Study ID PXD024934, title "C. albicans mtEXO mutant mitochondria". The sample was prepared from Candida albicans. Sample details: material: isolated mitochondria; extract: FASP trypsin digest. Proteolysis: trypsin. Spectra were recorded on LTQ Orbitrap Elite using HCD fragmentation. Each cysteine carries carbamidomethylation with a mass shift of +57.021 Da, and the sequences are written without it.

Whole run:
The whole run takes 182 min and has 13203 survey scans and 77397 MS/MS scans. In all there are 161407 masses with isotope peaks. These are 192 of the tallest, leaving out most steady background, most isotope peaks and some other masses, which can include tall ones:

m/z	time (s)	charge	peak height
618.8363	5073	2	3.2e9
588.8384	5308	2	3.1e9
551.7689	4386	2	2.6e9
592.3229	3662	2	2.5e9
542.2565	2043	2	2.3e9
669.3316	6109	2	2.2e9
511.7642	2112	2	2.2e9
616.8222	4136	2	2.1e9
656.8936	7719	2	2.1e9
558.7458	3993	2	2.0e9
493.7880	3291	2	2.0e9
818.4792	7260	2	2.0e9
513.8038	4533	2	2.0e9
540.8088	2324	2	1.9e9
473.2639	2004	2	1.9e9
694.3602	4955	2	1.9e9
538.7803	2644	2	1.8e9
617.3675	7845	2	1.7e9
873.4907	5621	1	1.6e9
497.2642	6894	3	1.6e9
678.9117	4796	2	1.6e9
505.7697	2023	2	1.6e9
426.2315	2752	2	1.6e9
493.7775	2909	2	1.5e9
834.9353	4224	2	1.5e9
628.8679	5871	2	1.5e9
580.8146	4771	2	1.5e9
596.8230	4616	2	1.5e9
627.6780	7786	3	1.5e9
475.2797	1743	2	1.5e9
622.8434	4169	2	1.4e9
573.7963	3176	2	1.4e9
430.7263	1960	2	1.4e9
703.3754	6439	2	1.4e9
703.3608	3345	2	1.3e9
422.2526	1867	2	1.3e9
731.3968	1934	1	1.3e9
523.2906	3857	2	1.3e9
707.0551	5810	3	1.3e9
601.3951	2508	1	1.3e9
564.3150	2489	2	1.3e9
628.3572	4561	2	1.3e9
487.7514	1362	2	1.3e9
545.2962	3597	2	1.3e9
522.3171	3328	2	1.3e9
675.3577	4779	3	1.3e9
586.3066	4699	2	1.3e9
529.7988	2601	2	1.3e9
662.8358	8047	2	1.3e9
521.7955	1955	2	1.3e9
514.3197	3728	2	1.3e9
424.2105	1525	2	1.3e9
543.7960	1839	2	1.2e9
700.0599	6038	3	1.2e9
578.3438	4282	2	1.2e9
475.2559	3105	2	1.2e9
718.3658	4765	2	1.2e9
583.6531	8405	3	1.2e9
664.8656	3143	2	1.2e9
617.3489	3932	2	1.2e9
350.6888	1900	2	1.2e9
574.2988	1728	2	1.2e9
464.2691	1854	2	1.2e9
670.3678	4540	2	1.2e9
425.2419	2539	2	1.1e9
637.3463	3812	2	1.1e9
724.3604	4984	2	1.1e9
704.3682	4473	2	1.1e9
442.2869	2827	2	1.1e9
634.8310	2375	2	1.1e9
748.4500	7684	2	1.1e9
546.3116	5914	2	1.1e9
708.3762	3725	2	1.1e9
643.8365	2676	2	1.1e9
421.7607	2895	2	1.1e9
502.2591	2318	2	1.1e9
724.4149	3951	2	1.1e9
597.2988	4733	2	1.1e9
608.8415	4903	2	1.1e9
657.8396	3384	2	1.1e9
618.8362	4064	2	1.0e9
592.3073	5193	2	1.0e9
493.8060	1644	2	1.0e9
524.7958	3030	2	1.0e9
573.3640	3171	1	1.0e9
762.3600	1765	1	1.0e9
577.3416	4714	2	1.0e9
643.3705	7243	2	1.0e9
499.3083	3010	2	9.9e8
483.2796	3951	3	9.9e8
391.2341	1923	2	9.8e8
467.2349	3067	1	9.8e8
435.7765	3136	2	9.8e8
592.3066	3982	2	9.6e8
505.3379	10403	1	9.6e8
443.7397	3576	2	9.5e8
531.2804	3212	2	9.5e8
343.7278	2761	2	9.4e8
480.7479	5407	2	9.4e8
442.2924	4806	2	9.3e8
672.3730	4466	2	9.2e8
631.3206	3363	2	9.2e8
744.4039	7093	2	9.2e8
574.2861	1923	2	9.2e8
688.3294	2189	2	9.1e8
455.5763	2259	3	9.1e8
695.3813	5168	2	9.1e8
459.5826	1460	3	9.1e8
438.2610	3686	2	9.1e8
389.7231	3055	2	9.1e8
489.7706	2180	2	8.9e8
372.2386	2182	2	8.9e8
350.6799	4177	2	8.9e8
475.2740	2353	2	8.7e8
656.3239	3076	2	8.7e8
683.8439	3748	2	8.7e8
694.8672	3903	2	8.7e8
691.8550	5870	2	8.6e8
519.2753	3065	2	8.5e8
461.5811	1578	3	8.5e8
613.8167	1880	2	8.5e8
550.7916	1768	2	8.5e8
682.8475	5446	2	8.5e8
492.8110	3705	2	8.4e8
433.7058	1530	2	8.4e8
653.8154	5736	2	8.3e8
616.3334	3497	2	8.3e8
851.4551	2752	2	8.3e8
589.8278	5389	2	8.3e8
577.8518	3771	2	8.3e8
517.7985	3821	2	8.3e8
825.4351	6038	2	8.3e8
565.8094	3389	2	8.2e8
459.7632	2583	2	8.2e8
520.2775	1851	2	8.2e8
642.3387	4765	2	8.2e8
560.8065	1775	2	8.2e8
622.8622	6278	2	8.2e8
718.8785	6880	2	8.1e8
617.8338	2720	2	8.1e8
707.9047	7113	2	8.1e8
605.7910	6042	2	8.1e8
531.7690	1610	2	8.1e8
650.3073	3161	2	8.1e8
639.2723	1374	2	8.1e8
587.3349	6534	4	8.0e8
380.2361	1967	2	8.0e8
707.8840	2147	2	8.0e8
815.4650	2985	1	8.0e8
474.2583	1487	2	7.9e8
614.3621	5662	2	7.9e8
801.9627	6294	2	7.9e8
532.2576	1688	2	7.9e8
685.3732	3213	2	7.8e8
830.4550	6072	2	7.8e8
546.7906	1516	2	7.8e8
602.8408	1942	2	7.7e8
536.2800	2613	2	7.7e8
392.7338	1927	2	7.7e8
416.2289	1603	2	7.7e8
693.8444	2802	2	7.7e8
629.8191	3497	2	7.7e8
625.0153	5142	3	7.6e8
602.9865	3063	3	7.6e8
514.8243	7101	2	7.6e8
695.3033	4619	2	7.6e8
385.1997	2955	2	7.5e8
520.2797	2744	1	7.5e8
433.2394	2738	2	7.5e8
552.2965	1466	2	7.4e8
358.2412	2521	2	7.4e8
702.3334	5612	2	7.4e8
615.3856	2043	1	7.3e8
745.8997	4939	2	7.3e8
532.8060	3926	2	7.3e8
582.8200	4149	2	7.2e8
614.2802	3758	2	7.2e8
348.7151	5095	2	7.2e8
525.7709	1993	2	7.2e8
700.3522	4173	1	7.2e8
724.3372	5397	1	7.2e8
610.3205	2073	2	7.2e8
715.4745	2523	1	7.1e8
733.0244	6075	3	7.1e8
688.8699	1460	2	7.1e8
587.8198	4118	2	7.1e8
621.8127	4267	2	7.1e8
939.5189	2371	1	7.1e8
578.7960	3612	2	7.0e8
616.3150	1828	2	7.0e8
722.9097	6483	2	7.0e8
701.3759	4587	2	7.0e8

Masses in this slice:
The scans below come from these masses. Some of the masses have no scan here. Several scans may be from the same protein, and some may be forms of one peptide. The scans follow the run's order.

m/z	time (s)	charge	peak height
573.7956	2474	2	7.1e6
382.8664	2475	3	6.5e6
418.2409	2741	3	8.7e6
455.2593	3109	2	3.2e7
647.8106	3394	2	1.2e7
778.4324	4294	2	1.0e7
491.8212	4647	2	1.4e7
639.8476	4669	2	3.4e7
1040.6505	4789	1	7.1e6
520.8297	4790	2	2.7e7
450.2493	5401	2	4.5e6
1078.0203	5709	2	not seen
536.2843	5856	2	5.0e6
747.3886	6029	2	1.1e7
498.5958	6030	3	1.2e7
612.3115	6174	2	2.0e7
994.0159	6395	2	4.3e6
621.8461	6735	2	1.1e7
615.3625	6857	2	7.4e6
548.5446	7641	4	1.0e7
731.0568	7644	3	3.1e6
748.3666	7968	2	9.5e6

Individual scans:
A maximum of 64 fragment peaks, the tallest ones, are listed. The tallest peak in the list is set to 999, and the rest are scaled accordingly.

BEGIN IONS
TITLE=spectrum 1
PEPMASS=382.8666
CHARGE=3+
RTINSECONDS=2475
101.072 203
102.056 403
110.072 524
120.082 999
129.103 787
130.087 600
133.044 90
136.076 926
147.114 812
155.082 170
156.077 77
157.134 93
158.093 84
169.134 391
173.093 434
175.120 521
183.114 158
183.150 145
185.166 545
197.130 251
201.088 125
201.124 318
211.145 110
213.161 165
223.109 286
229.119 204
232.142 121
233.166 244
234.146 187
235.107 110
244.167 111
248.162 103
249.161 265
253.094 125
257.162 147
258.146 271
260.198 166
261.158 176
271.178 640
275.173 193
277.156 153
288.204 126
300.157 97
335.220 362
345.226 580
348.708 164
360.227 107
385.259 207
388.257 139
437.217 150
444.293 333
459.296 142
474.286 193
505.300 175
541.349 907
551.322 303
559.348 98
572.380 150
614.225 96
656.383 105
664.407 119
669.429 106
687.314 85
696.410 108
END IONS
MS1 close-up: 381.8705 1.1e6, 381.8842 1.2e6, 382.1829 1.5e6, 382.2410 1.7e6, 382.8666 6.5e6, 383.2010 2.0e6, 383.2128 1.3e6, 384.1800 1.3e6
Assignment: AESYHDLAIK
Probability: 99%
From: Bifunctional fructose-2,6-bisphosphate 2-phosphatase/6-phosphofructo-2-kinase (CAALFM_C102320CA, A0A1D8PCP7)
Peak identities: 136.076 [Y immonium] | 147.114 [y1] | 129.103 [y1-H2O] | 130.087 [y1-NH3] | 110.072 [H immonium] | 173.093 [a2] | 102.056 [E immonium] | 260.198 [y2] | 348.708 [y6²⁺] | 437.217 [int HDLA] | 201.088 [b2] | 696.410 [y6] | 559.348 [y5] | 300.157 [int DLA]

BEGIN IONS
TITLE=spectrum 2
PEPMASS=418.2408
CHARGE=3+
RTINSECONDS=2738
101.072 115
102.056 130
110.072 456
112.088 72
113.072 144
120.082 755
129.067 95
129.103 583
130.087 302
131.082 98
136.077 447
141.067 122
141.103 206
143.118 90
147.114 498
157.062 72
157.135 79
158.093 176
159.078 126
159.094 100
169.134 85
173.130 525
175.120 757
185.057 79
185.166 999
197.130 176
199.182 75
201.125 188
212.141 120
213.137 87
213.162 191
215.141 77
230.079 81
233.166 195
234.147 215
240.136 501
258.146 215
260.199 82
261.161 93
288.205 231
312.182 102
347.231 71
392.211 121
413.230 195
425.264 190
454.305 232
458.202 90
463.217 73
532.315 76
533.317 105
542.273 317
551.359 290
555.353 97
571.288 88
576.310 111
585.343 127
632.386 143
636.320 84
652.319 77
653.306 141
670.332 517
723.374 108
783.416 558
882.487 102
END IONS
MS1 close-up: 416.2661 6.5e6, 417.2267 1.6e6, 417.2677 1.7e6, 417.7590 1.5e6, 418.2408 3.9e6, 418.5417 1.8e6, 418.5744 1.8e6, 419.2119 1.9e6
Assignment: LVGTVLQETHR
Probability: 99%
From: Cullin-associated NEDD8-dissociated protein 1 (TIP120, Q5ADW3)
Peak identities: 185.166 [a2] | 175.120 [y1] | 783.416 [y6] | 670.332 [y5] | 240.136 [int VGT-H2O] | 110.072 [H immonium] | 542.273 [y4] | 258.146 [int VGT] | 413.230 [y3] | 213.162 [b2] | 158.093 [y1-NH3] | 653.306 [y5-NH3] | 102.056 [E immonium] | 392.211 [y6²⁺] | 101.072 [Q immonium] | 312.182 [y2] | 882.487 [y7] | 652.319 [y5-H2O] | 112.088 [R-NH3 immonium]

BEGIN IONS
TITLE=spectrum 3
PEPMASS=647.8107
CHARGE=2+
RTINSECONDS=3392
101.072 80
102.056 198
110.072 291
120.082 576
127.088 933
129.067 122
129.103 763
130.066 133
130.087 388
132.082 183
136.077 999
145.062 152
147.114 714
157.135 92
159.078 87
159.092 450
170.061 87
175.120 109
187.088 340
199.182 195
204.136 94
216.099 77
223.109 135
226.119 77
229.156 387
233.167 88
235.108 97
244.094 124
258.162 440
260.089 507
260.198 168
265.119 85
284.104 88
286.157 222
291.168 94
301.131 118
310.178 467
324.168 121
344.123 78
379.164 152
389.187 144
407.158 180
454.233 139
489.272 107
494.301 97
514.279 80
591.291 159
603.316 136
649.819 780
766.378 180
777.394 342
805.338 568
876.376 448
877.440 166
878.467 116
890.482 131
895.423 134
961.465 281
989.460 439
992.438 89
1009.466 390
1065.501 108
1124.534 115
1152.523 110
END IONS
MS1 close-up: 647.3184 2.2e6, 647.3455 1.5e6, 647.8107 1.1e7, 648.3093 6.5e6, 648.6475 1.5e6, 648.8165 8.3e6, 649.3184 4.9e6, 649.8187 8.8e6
Assignment: VWNEYNNDLK
Probability: 99%
From: Cullin-associated NEDD8-dissociated protein 1 (TIP120, Q5ADW3)
Peak identities: 136.077 [Y immonium] | 129.103 [y1-H2O] | 147.114 [y1] | 159.092 [W immonium] | 258.162 [a2] | 1009.466 [y8] | 130.087 [y1-NH3] | 286.157 [b2] | 102.056 [E immonium] | 407.158 [int NEY] | 766.378 [y6] | 260.198 [y2] | 603.316 [y5] | 895.423 [y7] | 489.272 [y4] | 992.438 [y8-NH3] | 344.123 [int NND]

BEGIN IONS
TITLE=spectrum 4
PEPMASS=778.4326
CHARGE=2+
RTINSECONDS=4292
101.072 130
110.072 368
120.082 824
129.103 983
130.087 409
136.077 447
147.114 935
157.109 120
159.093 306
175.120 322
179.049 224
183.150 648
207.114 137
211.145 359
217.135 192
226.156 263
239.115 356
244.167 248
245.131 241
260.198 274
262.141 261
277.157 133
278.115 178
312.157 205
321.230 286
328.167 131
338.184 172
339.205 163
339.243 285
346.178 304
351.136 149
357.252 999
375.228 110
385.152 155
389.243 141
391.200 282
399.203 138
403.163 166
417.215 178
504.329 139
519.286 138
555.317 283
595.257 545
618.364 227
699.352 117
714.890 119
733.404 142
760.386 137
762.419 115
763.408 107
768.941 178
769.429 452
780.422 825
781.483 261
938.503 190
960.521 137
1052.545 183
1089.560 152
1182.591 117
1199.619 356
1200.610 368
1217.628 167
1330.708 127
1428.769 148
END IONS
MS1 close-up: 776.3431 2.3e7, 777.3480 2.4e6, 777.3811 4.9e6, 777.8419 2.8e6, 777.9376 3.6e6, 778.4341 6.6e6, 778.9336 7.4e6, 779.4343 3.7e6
Assignment: KPIQENIDNFPLK
Probability: 99%
From: ER lumen protein-retaining receptor (CAALFM_C402460WA, Q5AF52)
Peak identities: 357.252 [y3] | 129.103 [y1-H2O] | 147.114 [y1] | 120.082 [F immonium] | 769.429 [p-H2O²⁺] | 130.087 [y1-NH3] | 1199.619 [b10] | 321.230 [b3-H2O] | 339.243 [b3] | 260.198 [y2] | 226.156 [b2] | 618.364 [y5] | 938.503 [b8] | 1052.545 [b9] | 1217.628 [y10] | 339.205 [int PIQ] | 1089.560 [y9] | 960.521 [y8] | 101.072 [Q immonium] | 1330.708 [y11] | 1182.591 [b10-NH3]

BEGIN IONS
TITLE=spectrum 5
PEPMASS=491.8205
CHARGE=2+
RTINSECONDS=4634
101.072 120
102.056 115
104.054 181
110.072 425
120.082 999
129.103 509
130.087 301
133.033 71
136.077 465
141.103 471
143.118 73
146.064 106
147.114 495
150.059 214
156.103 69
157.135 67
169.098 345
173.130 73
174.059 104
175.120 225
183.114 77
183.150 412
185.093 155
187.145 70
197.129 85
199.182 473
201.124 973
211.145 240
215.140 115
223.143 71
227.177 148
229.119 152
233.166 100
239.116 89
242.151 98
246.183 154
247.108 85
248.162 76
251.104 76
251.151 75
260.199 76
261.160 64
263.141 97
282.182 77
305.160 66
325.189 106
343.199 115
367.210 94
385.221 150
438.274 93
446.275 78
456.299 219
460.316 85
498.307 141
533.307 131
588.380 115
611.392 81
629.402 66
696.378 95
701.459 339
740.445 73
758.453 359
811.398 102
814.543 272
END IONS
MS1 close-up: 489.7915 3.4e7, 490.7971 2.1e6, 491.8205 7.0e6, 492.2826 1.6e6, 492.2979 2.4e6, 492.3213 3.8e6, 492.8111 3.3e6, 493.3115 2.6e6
Assignment: APLLQTIVK
Probability: 99%
From: Cullin-associated NEDD8-dissociated protein 1 (TIP120, Q5ADW3)
Peak identities: 129.103 [y1-H2O] | 147.114 [y1] | 141.103 [a2] | 169.098 [b2] | 701.459 [y6] | 130.087 [y1-NH3] | 814.543 [y7] | 456.299 [y8²⁺] | 246.183 [y2] | 101.072 [Q immonium] | 343.199 [int LQT] | 588.380 [y5] | 325.189 [int LQT-H2O] | 460.316 [y4] | 282.182 [b3]

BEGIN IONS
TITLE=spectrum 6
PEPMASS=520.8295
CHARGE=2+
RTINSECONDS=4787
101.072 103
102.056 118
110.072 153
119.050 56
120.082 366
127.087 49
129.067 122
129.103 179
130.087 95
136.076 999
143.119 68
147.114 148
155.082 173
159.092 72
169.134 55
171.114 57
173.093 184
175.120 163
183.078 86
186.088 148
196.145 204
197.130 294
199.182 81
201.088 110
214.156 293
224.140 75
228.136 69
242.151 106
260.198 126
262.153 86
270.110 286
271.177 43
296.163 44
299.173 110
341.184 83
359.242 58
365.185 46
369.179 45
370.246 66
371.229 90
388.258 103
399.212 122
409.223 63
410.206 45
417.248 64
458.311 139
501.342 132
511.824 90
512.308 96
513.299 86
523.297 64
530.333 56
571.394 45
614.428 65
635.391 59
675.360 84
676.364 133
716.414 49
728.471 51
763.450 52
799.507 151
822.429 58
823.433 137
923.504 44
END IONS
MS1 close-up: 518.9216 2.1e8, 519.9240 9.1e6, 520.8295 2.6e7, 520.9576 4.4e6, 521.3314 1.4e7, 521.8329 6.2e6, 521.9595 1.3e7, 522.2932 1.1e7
Assignment: QIANIIQLK
Probability: 99%
From: CDP-diacylglycerol--inositol 3-phosphatidyltransferase (PIS1, Q59RA2)
Peak identities: 214.156 [a2] | 129.103 [y1-H2O] | 799.507 [y7] | 147.114 [y1] | 501.342 [y4] | 260.198 [y2] | 299.173 [int IAN] | 242.151 [b2] | 101.072 [a1] | 388.258 [y3] | 130.087 [y1-NH3] | 511.824 [p-H2O²⁺] | 371.229 [y3-NH3] | 224.140 [b2-H2O] | 370.246 [y3-H2O] | 614.428 [y5] | 409.223 [b4-H2O] | 635.391 [b6-H2O] | 763.450 [b7-H2O] | 728.471 [y6] | 410.206 [b4-NH3] | 296.163 [b3-NH3]

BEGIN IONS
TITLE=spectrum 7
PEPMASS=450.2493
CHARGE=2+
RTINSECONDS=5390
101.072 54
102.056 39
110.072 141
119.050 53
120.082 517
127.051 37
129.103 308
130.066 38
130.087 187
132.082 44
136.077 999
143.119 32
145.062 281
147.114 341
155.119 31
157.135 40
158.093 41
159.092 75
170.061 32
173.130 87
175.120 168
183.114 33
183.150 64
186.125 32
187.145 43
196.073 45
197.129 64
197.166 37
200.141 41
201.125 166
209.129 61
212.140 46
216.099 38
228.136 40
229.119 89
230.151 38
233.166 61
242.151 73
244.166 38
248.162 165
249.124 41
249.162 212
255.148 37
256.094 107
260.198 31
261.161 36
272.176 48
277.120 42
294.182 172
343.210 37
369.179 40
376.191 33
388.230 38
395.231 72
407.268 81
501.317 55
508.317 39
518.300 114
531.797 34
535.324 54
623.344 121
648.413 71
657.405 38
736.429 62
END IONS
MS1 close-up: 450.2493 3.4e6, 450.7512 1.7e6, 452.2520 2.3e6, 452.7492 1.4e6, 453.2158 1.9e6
Assignment: YLDLFTK
Probability: 99%
From: ER lumen protein-retaining receptor (CAALFM_C402460WA, Q5AF52)
Peak identities: 136.077 [Y immonium] | 120.082 [F immonium] | 147.114 [y1] | 129.103 [y1-H2O] | 249.162 [a2] | 130.087 [y1-NH3] | 201.125 [int LD-CO] | 248.162 [y2] | 623.344 [y5] | 229.119 [int LD] | 395.231 [y3] | 736.429 [y6] | 233.166 [int LF-CO] | 249.124 [int FT] | 508.317 [y4] | 230.151 [y2-H2O] | 261.161 [int LF] | 376.191 [int DLF]

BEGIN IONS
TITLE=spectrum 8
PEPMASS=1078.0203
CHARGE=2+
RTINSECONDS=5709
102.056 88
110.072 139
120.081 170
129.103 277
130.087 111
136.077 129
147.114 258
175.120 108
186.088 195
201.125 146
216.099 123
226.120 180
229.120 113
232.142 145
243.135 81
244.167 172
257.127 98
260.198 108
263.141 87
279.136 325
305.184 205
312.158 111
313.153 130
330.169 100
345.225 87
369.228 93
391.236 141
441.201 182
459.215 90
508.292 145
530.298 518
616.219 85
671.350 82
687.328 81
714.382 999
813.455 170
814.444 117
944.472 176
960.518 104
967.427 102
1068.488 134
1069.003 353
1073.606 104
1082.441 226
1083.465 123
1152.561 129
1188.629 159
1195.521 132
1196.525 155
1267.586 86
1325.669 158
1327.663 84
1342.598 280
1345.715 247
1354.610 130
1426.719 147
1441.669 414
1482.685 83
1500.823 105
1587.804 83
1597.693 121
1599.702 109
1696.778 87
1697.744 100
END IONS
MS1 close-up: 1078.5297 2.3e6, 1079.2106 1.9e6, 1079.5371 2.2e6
Assignment: ANAEDDITHDLFVPSPQSAK
Probability: 99%
From: Bifunctional fructose-2,6-bisphosphate 2-phosphatase/6-phosphofructo-2-kinase (CAALFM_C102320CA, A0A1D8PCP7)
Peak identities: 714.382 [y7] | 530.298 [y5] | 1441.669 [b13] | 1069.003 [p-H2O²⁺] | 1342.598 [b12] | 129.103 [y1-H2O] | 147.114 [y1] | 1082.441 [b10] | 305.184 [y3] | 186.088 [b2] | 226.120 [int PQ] | 813.455 [y8] | 120.081 [F immonium] | 1188.629 [y11] | 1196.525 [b11+i] | 1426.719 [y13] | 201.125 [y2-NH3] | 110.072 [H immonium] | 1195.521 [b11] | 313.153 [int SPQ] | 216.099 [int QS] | 229.120 [int DI] | 130.087 [y1-NH3] | 312.158 [int DIT-H2O] | 1073.606 [y10] | 960.518 [y9] | 967.427 [b9] | 330.169 [int DIT] | 257.127 [b3] | 102.056 [E immonium] | 616.219 [b6]

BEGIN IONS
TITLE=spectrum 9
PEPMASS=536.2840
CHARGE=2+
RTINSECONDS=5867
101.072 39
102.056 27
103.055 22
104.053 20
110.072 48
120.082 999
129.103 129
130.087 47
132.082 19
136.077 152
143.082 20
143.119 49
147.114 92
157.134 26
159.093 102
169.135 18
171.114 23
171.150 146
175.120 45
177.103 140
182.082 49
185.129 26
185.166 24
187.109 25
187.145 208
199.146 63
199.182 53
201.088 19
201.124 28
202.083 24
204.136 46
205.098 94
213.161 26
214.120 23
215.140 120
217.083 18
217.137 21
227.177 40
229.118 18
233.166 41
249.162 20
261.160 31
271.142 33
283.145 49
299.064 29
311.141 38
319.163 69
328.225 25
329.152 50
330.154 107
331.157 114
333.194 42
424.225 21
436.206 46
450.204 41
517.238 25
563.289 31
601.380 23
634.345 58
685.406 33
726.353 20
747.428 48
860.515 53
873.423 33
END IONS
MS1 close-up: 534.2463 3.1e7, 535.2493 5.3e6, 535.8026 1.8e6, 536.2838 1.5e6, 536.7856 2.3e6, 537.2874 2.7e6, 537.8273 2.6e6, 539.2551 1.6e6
Assignment: VVFYLMN(+0.98)GK
Probability: 98%
From: Bifunctional fructose-2,6-bisphosphate 2-phosphatase/6-phosphofructo-2-kinase (CAALFM_C102320CA, A0A1D8PCP7)
Peak identities: 120.082 [F immonium] | 136.077 [Y immonium] | 171.150 [a2] | 129.103 [y1-H2O] | 147.114 [y1] | 319.163 [y3] | 199.146 [b2] | 283.145 [int FY-CO] | 130.087 [y1-NH3] | 204.136 [y2] | 450.204 [y4] | 311.141 [int FY] | 873.423 [y7] | 563.289 [y5] | 187.109 [y2-NH3] | 424.225 [int FYL] | 726.353 [y6] | 104.053 [M immonium]

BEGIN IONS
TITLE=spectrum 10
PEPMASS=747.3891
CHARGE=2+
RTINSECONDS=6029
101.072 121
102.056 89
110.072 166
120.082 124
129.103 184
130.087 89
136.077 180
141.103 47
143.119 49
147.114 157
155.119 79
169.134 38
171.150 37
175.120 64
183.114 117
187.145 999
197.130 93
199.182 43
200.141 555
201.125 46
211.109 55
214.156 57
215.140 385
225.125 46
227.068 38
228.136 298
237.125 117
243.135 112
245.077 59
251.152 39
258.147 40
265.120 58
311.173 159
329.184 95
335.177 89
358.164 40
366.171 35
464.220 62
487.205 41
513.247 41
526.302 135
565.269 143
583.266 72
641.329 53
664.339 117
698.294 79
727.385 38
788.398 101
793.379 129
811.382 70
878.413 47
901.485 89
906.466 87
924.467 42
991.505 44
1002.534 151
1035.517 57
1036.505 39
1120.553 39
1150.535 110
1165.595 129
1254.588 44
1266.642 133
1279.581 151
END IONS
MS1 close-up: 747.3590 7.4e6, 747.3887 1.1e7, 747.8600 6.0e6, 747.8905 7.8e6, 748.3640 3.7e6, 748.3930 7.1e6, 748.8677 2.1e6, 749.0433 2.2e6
Assignment: NLTYTLFDHLEK
Probability: 99%
From: Bifunctional fructose-2,6-bisphosphate 2-phosphatase/6-phosphofructo-2-kinase (CAALFM_C102320CA, A0A1D8PCP7)
Peak identities: 200.141 [a2] | 228.136 [b2] | 129.103 [y1-H2O] | 136.077 [Y immonium] | 110.072 [H immonium] | 311.173 [b3-H2O] | 147.114 [y1] | 1002.534 [y8] | 526.302 [y4] | 1266.642 [y10] | 1165.595 [y9] | 120.082 [F immonium] | 788.398 [y6] | 329.184 [b3] | 130.087 [y1-NH3] | 901.485 [y7] | 102.056 [E immonium] | 211.109 [b2-NH3] | 641.329 [y5] | 513.247 [int LFDH] | 258.147 [y2-H2O] | 366.171 [int TYT]
Probably co-isolated: TLEDELEVTEGMK/2 at m/z 747.36, with 215.140 [b2] | 335.177 [y3] | 464.220 [y4] | 565.269 [y5] | 664.339 [y6] | 793.379 [y7] | 906.466 [y8] | 1150.535 [y10] | 1279.581 [y11]

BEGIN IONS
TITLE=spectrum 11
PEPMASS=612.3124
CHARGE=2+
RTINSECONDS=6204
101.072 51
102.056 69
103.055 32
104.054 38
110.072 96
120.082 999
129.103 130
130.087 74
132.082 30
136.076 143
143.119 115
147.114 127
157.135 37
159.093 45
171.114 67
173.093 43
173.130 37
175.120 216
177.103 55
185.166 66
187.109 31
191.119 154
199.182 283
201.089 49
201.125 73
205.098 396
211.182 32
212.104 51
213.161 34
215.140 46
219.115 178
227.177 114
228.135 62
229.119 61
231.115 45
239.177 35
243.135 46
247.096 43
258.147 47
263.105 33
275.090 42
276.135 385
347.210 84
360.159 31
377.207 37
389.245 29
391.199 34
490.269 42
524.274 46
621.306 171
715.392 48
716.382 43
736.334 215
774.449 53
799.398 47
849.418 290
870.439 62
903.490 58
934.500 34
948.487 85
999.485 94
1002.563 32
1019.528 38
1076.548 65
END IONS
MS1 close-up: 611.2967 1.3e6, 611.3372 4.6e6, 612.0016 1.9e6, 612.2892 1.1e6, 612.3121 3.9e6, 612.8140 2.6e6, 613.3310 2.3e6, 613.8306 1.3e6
Assignment: FGAVLDMVTDR
Probability: 99%
From: CDP-diacylglycerol--inositol 3-phosphatidyltransferase (PIS1, Q59RA2)
Peak identities: 120.082 [F immonium] | 205.098 [b2] | 276.135 [b3] | 849.418 [y7] | 175.120 [y1] | 736.334 [y6] | 621.306 [y5] | 143.119 [int AV-CO] | 948.487 [y8] | 201.125 [int VT] | 171.114 [int AV] | 185.166 [int VL-CO] | 1076.548 [y10] | 228.135 [int GAV] | 229.119 [int LD] | 177.103 [a2] | 490.269 [y4] | 1019.528 [y9] | 104.054 [M immonium] | 173.130 [int VT-CO] | 213.161 [int VL] | 391.199 [y3] | 360.159 [y6-NH3²⁺]

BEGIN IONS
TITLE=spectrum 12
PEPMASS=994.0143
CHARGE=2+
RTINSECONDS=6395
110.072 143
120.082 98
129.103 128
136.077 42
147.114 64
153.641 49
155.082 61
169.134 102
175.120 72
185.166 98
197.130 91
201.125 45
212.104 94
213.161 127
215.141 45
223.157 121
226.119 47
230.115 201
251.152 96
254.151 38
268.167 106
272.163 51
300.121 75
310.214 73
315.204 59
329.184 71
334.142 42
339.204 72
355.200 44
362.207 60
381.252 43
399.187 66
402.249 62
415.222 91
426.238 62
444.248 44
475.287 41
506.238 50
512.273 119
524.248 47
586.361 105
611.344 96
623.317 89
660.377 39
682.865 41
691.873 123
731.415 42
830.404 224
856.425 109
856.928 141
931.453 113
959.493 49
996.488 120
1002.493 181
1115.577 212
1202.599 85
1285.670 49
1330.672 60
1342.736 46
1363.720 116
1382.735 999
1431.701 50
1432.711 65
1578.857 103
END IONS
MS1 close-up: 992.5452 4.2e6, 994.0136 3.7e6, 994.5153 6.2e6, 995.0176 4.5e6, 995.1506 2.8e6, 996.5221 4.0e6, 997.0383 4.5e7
Assignment: HIDSAVPIILNAYESSEK picked at isotope +1
Probability: 55%
From: Cullin-associated NEDD8-dissociated protein 1 (TIP120, Q5ADW3), if the peptide is right
Peak identities: 110.072 [H immonium] | 129.103 [y1-H2O] | 223.157 [a2] | 1363.720 [y12] | 251.152 [b2] | 623.317 [b6] | 147.114 [y1] | 506.238 [b5-H2O] | 524.248 [b5] | 136.077 [Y immonium]

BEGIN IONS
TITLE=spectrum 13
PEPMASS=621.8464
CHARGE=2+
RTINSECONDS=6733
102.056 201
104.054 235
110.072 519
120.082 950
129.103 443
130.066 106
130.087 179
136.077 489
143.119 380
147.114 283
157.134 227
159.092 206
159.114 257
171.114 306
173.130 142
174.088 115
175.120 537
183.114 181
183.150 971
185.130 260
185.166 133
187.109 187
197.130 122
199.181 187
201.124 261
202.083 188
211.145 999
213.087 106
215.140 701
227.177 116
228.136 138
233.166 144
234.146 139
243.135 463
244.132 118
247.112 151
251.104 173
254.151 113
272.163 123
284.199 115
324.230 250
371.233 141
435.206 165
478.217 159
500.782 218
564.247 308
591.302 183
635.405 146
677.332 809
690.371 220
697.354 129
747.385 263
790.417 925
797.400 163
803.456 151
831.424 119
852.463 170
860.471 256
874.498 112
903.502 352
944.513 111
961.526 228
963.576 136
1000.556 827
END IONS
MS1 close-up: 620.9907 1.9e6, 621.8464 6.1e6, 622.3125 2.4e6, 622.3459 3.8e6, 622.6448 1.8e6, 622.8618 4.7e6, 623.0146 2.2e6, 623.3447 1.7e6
Assignment: IEPLILEMER
Probability: 98%
From: Bifunctional fructose-2,6-bisphosphate 2-phosphatase/6-phosphofructo-2-kinase (CAALFM_C102320CA, A0A1D8PCP7)
Peak identities: 790.417 [y6] | 1000.556 [y8] | 677.332 [y5] | 215.140 [a2] | 175.120 [y1] | 243.135 [b2] | 903.502 [y7] | 564.247 [y4] | 324.230 [int PLI] | 104.054 [M immonium] | 500.782 [y8²⁺] | 102.056 [E immonium] | 435.206 [y3]

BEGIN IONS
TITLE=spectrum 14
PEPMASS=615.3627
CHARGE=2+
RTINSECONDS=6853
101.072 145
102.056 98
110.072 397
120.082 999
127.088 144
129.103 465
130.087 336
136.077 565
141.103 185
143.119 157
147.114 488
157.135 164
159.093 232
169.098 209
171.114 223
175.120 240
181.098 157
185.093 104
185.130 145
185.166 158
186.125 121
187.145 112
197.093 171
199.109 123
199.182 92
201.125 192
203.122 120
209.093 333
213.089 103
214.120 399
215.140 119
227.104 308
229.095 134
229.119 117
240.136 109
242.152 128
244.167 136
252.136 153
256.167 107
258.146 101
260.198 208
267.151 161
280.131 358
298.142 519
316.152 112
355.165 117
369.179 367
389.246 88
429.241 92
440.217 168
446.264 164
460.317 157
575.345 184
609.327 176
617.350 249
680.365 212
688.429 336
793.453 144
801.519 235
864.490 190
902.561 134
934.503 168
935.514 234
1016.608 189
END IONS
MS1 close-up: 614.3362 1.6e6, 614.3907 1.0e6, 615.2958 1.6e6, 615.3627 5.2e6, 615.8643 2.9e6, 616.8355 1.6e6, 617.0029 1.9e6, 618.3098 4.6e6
Assignment: VNNTLLDSLIK
Probability: 99%
From: Cullin-associated NEDD8-dissociated protein 1 (TIP120, Q5ADW3)
Peak identities: 298.142 [int LDS-H2O] | 147.114 [y1] | 129.103 [y1-H2O] | 214.120 [b2] | 688.429 [y6] | 130.087 [y1-NH3] | 801.519 [y7] | 260.198 [y2] | 1016.608 [y9] | 575.345 [y5] | 197.093 [b2-NH3] | 460.317 [y4] | 902.561 [y8] | 186.125 [a2] | 316.152 [int LDS]

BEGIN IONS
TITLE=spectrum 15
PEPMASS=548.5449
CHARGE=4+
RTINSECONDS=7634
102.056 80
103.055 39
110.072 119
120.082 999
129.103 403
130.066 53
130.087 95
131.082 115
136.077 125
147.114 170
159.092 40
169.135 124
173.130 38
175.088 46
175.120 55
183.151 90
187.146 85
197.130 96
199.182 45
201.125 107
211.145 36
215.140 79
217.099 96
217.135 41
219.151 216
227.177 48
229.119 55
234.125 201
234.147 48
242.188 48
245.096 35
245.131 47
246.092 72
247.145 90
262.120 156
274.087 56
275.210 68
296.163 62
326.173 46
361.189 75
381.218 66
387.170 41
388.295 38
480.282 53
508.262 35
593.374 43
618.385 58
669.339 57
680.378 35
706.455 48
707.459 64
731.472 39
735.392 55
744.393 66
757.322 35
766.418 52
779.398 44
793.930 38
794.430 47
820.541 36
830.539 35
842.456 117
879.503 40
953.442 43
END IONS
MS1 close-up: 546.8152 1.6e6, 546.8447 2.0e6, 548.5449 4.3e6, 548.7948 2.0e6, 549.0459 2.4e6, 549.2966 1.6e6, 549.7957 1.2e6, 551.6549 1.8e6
Assignment: VFNFPVEFDHEVITELKK
Probability: 99%
From: Cullin-associated NEDD8-dissociated protein 1 (TIP120, Q5ADW3)
Peak identities: 120.082 [F immonium] | 129.103 [y1-H2O] | 219.151 [a2] | 234.125 [int FN-CO] | 147.114 [y1] | 262.120 [int FN] | 169.135 [int PV-CO] | 110.072 [H immonium] | 842.456 [y14²⁺] | 201.125 [int VE-CO] | 197.130 [int PV] | 130.087 [y1-NH3] | 247.145 [b2] | 187.146 [int IT-CO] | 102.056 [E immonium] | 215.140 [int IT] | 361.189 [b3] | 275.210 [y2] | 744.393 [y12²⁺] | 618.385 [y5] | 229.119 [int VE] | 735.392 [y12-H2O²⁺] | 242.188 [int LK] | 794.430 [y13²⁺+i] | 245.131 [int FP] | 326.173 [int PVE] | 217.135 [int FP-CO] | 731.472 [y6] | 388.295 [y3] | 793.930 [y13²⁺] | 508.262 [b4] | 830.539 [y7]

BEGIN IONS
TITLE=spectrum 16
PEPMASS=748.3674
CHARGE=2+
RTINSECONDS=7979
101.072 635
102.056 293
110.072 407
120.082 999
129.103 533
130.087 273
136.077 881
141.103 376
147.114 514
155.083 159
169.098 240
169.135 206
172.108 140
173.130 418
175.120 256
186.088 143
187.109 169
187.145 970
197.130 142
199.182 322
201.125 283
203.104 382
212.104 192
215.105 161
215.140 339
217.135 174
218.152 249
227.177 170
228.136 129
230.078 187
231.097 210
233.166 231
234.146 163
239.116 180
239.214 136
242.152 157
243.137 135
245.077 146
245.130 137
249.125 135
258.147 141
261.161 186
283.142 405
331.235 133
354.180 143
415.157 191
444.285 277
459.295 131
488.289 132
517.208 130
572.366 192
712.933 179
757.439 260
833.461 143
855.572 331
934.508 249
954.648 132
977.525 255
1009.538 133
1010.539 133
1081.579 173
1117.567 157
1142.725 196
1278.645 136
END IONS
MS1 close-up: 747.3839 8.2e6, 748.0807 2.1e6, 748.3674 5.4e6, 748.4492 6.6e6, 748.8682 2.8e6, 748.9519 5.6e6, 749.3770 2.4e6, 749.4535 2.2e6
Assignment: DGGNAFTTMINNLK
Probability: 90%
From: Cullin-associated NEDD8-dissociated protein 1 (TIP120, Q5ADW3)
Peak identities: 120.082 [F immonium] | 129.103 [y1-H2O] | 147.114 [y1] | 130.087 [y1-NH3] | 934.508 [y8] | 415.157 [b5] | 230.078 [b3] | 1081.579 [y9] | 833.461 [y7] | 488.289 [y4]
Probably co-isolated: APGQSTVGLLIQLAK/2 at m/z 748.45, with 169.098 [b2] | 218.152 [y2] | 331.235 [y3] | 354.180 [b4] | 459.295 [y4] | 855.572 [y8] | 954.648 [y9] | 1142.725 [y11]

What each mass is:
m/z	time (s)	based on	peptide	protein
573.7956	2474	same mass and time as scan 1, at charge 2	AESYHDLAIK	Bifunctional fructose-2,6-bisphosphate 2-phosphatase/6-phosphofructo-2-kinase (A0A1D8PCP7)
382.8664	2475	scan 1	AESYHDLAIK	Bifunctional fructose-2,6-bisphosphate 2-phosphatase/6-phosphofructo-2-kinase (A0A1D8PCP7)
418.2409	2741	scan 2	LVGTVLQETHR	TIP120
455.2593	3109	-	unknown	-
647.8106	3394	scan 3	VWNEYNNDLK	TIP120
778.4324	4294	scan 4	KPIQENIDNFPLK	ER lumen protein-retaining receptor (Q5AF52)
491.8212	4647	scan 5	APLLQTIVK	TIP120
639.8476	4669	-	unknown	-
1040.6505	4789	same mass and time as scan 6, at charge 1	QIANIIQLK	PIS1
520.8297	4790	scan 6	QIANIIQLK	PIS1
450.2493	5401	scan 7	YLDLFTK	ER lumen protein-retaining receptor (Q5AF52)
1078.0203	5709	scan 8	ANAEDDITHDLFVPSPQSAK	Bifunctional fructose-2,6-bisphosphate 2-phosphatase/6-phosphofructo-2-kinase (A0A1D8PCP7)
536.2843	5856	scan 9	VVFYLMN(+0.98)GK	Bifunctional fructose-2,6-bisphosphate 2-phosphatase/6-phosphofructo-2-kinase (A0A1D8PCP7)
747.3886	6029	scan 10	NLTYTLFDHLEK	Bifunctional fructose-2,6-bisphosphate 2-phosphatase/6-phosphofructo-2-kinase (A0A1D8PCP7)
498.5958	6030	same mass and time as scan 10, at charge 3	NLTYTLFDHLEK	Bifunctional fructose-2,6-bisphosphate 2-phosphatase/6-phosphofructo-2-kinase (A0A1D8PCP7)
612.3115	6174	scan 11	FGAVLDMVTDR	PIS1
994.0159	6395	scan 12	HIDSAVPIILNAYESSEK picked at isotope +1 (uncertain)	TIP120, if the peptide is right
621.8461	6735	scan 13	IEPLILEMER	Bifunctional fructose-2,6-bisphosphate 2-phosphatase/6-phosphofructo-2-kinase (A0A1D8PCP7)
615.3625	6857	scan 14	VNNTLLDSLIK	TIP120
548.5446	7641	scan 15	VFNFPVEFDHEVITELKK	TIP120
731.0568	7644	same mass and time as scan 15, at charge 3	VFNFPVEFDHEVITELKK	TIP120
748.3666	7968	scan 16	DGGNAFTTMINNLK	TIP120

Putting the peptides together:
- Scans 1, 8, 9, 10 and 13: 5 peptides of Bifunctional fructose-2,6-bisphosphate 2-phosphatase/6-phosphofructo-2-kinase (CAALFM_C102320CA, A0A1D8PCP7). These scans cover residues 157-176, 318-326, 360-371 and 464-483 of its 543 residues.
- Scans 2, 3, 5, 14, 15 and 16: 6 peptides of Cullin-associated NEDD8-dissociated protein 1 (TIP120, Q5ADW3). These scans cover residues 696-715, 895-912, 955-965, 1109-1122 and 1173-1182 of its 1195 residues. Scan 12 may belong here too.
- Scans 4 and 7: 2 peptides of ER lumen protein-retaining receptor (CAALFM_C402460WA, Q5AF52). These scans cover residues 48-54 and 84-96 of its 212 residues.
- Scans 6 and 11: 2 peptides of CDP-diacylglycerol--inositol 3-phosphatidyltransferase (PIS1, Q59RA2). These scans cover residues 86-96 and 204-212 of its 230 residues.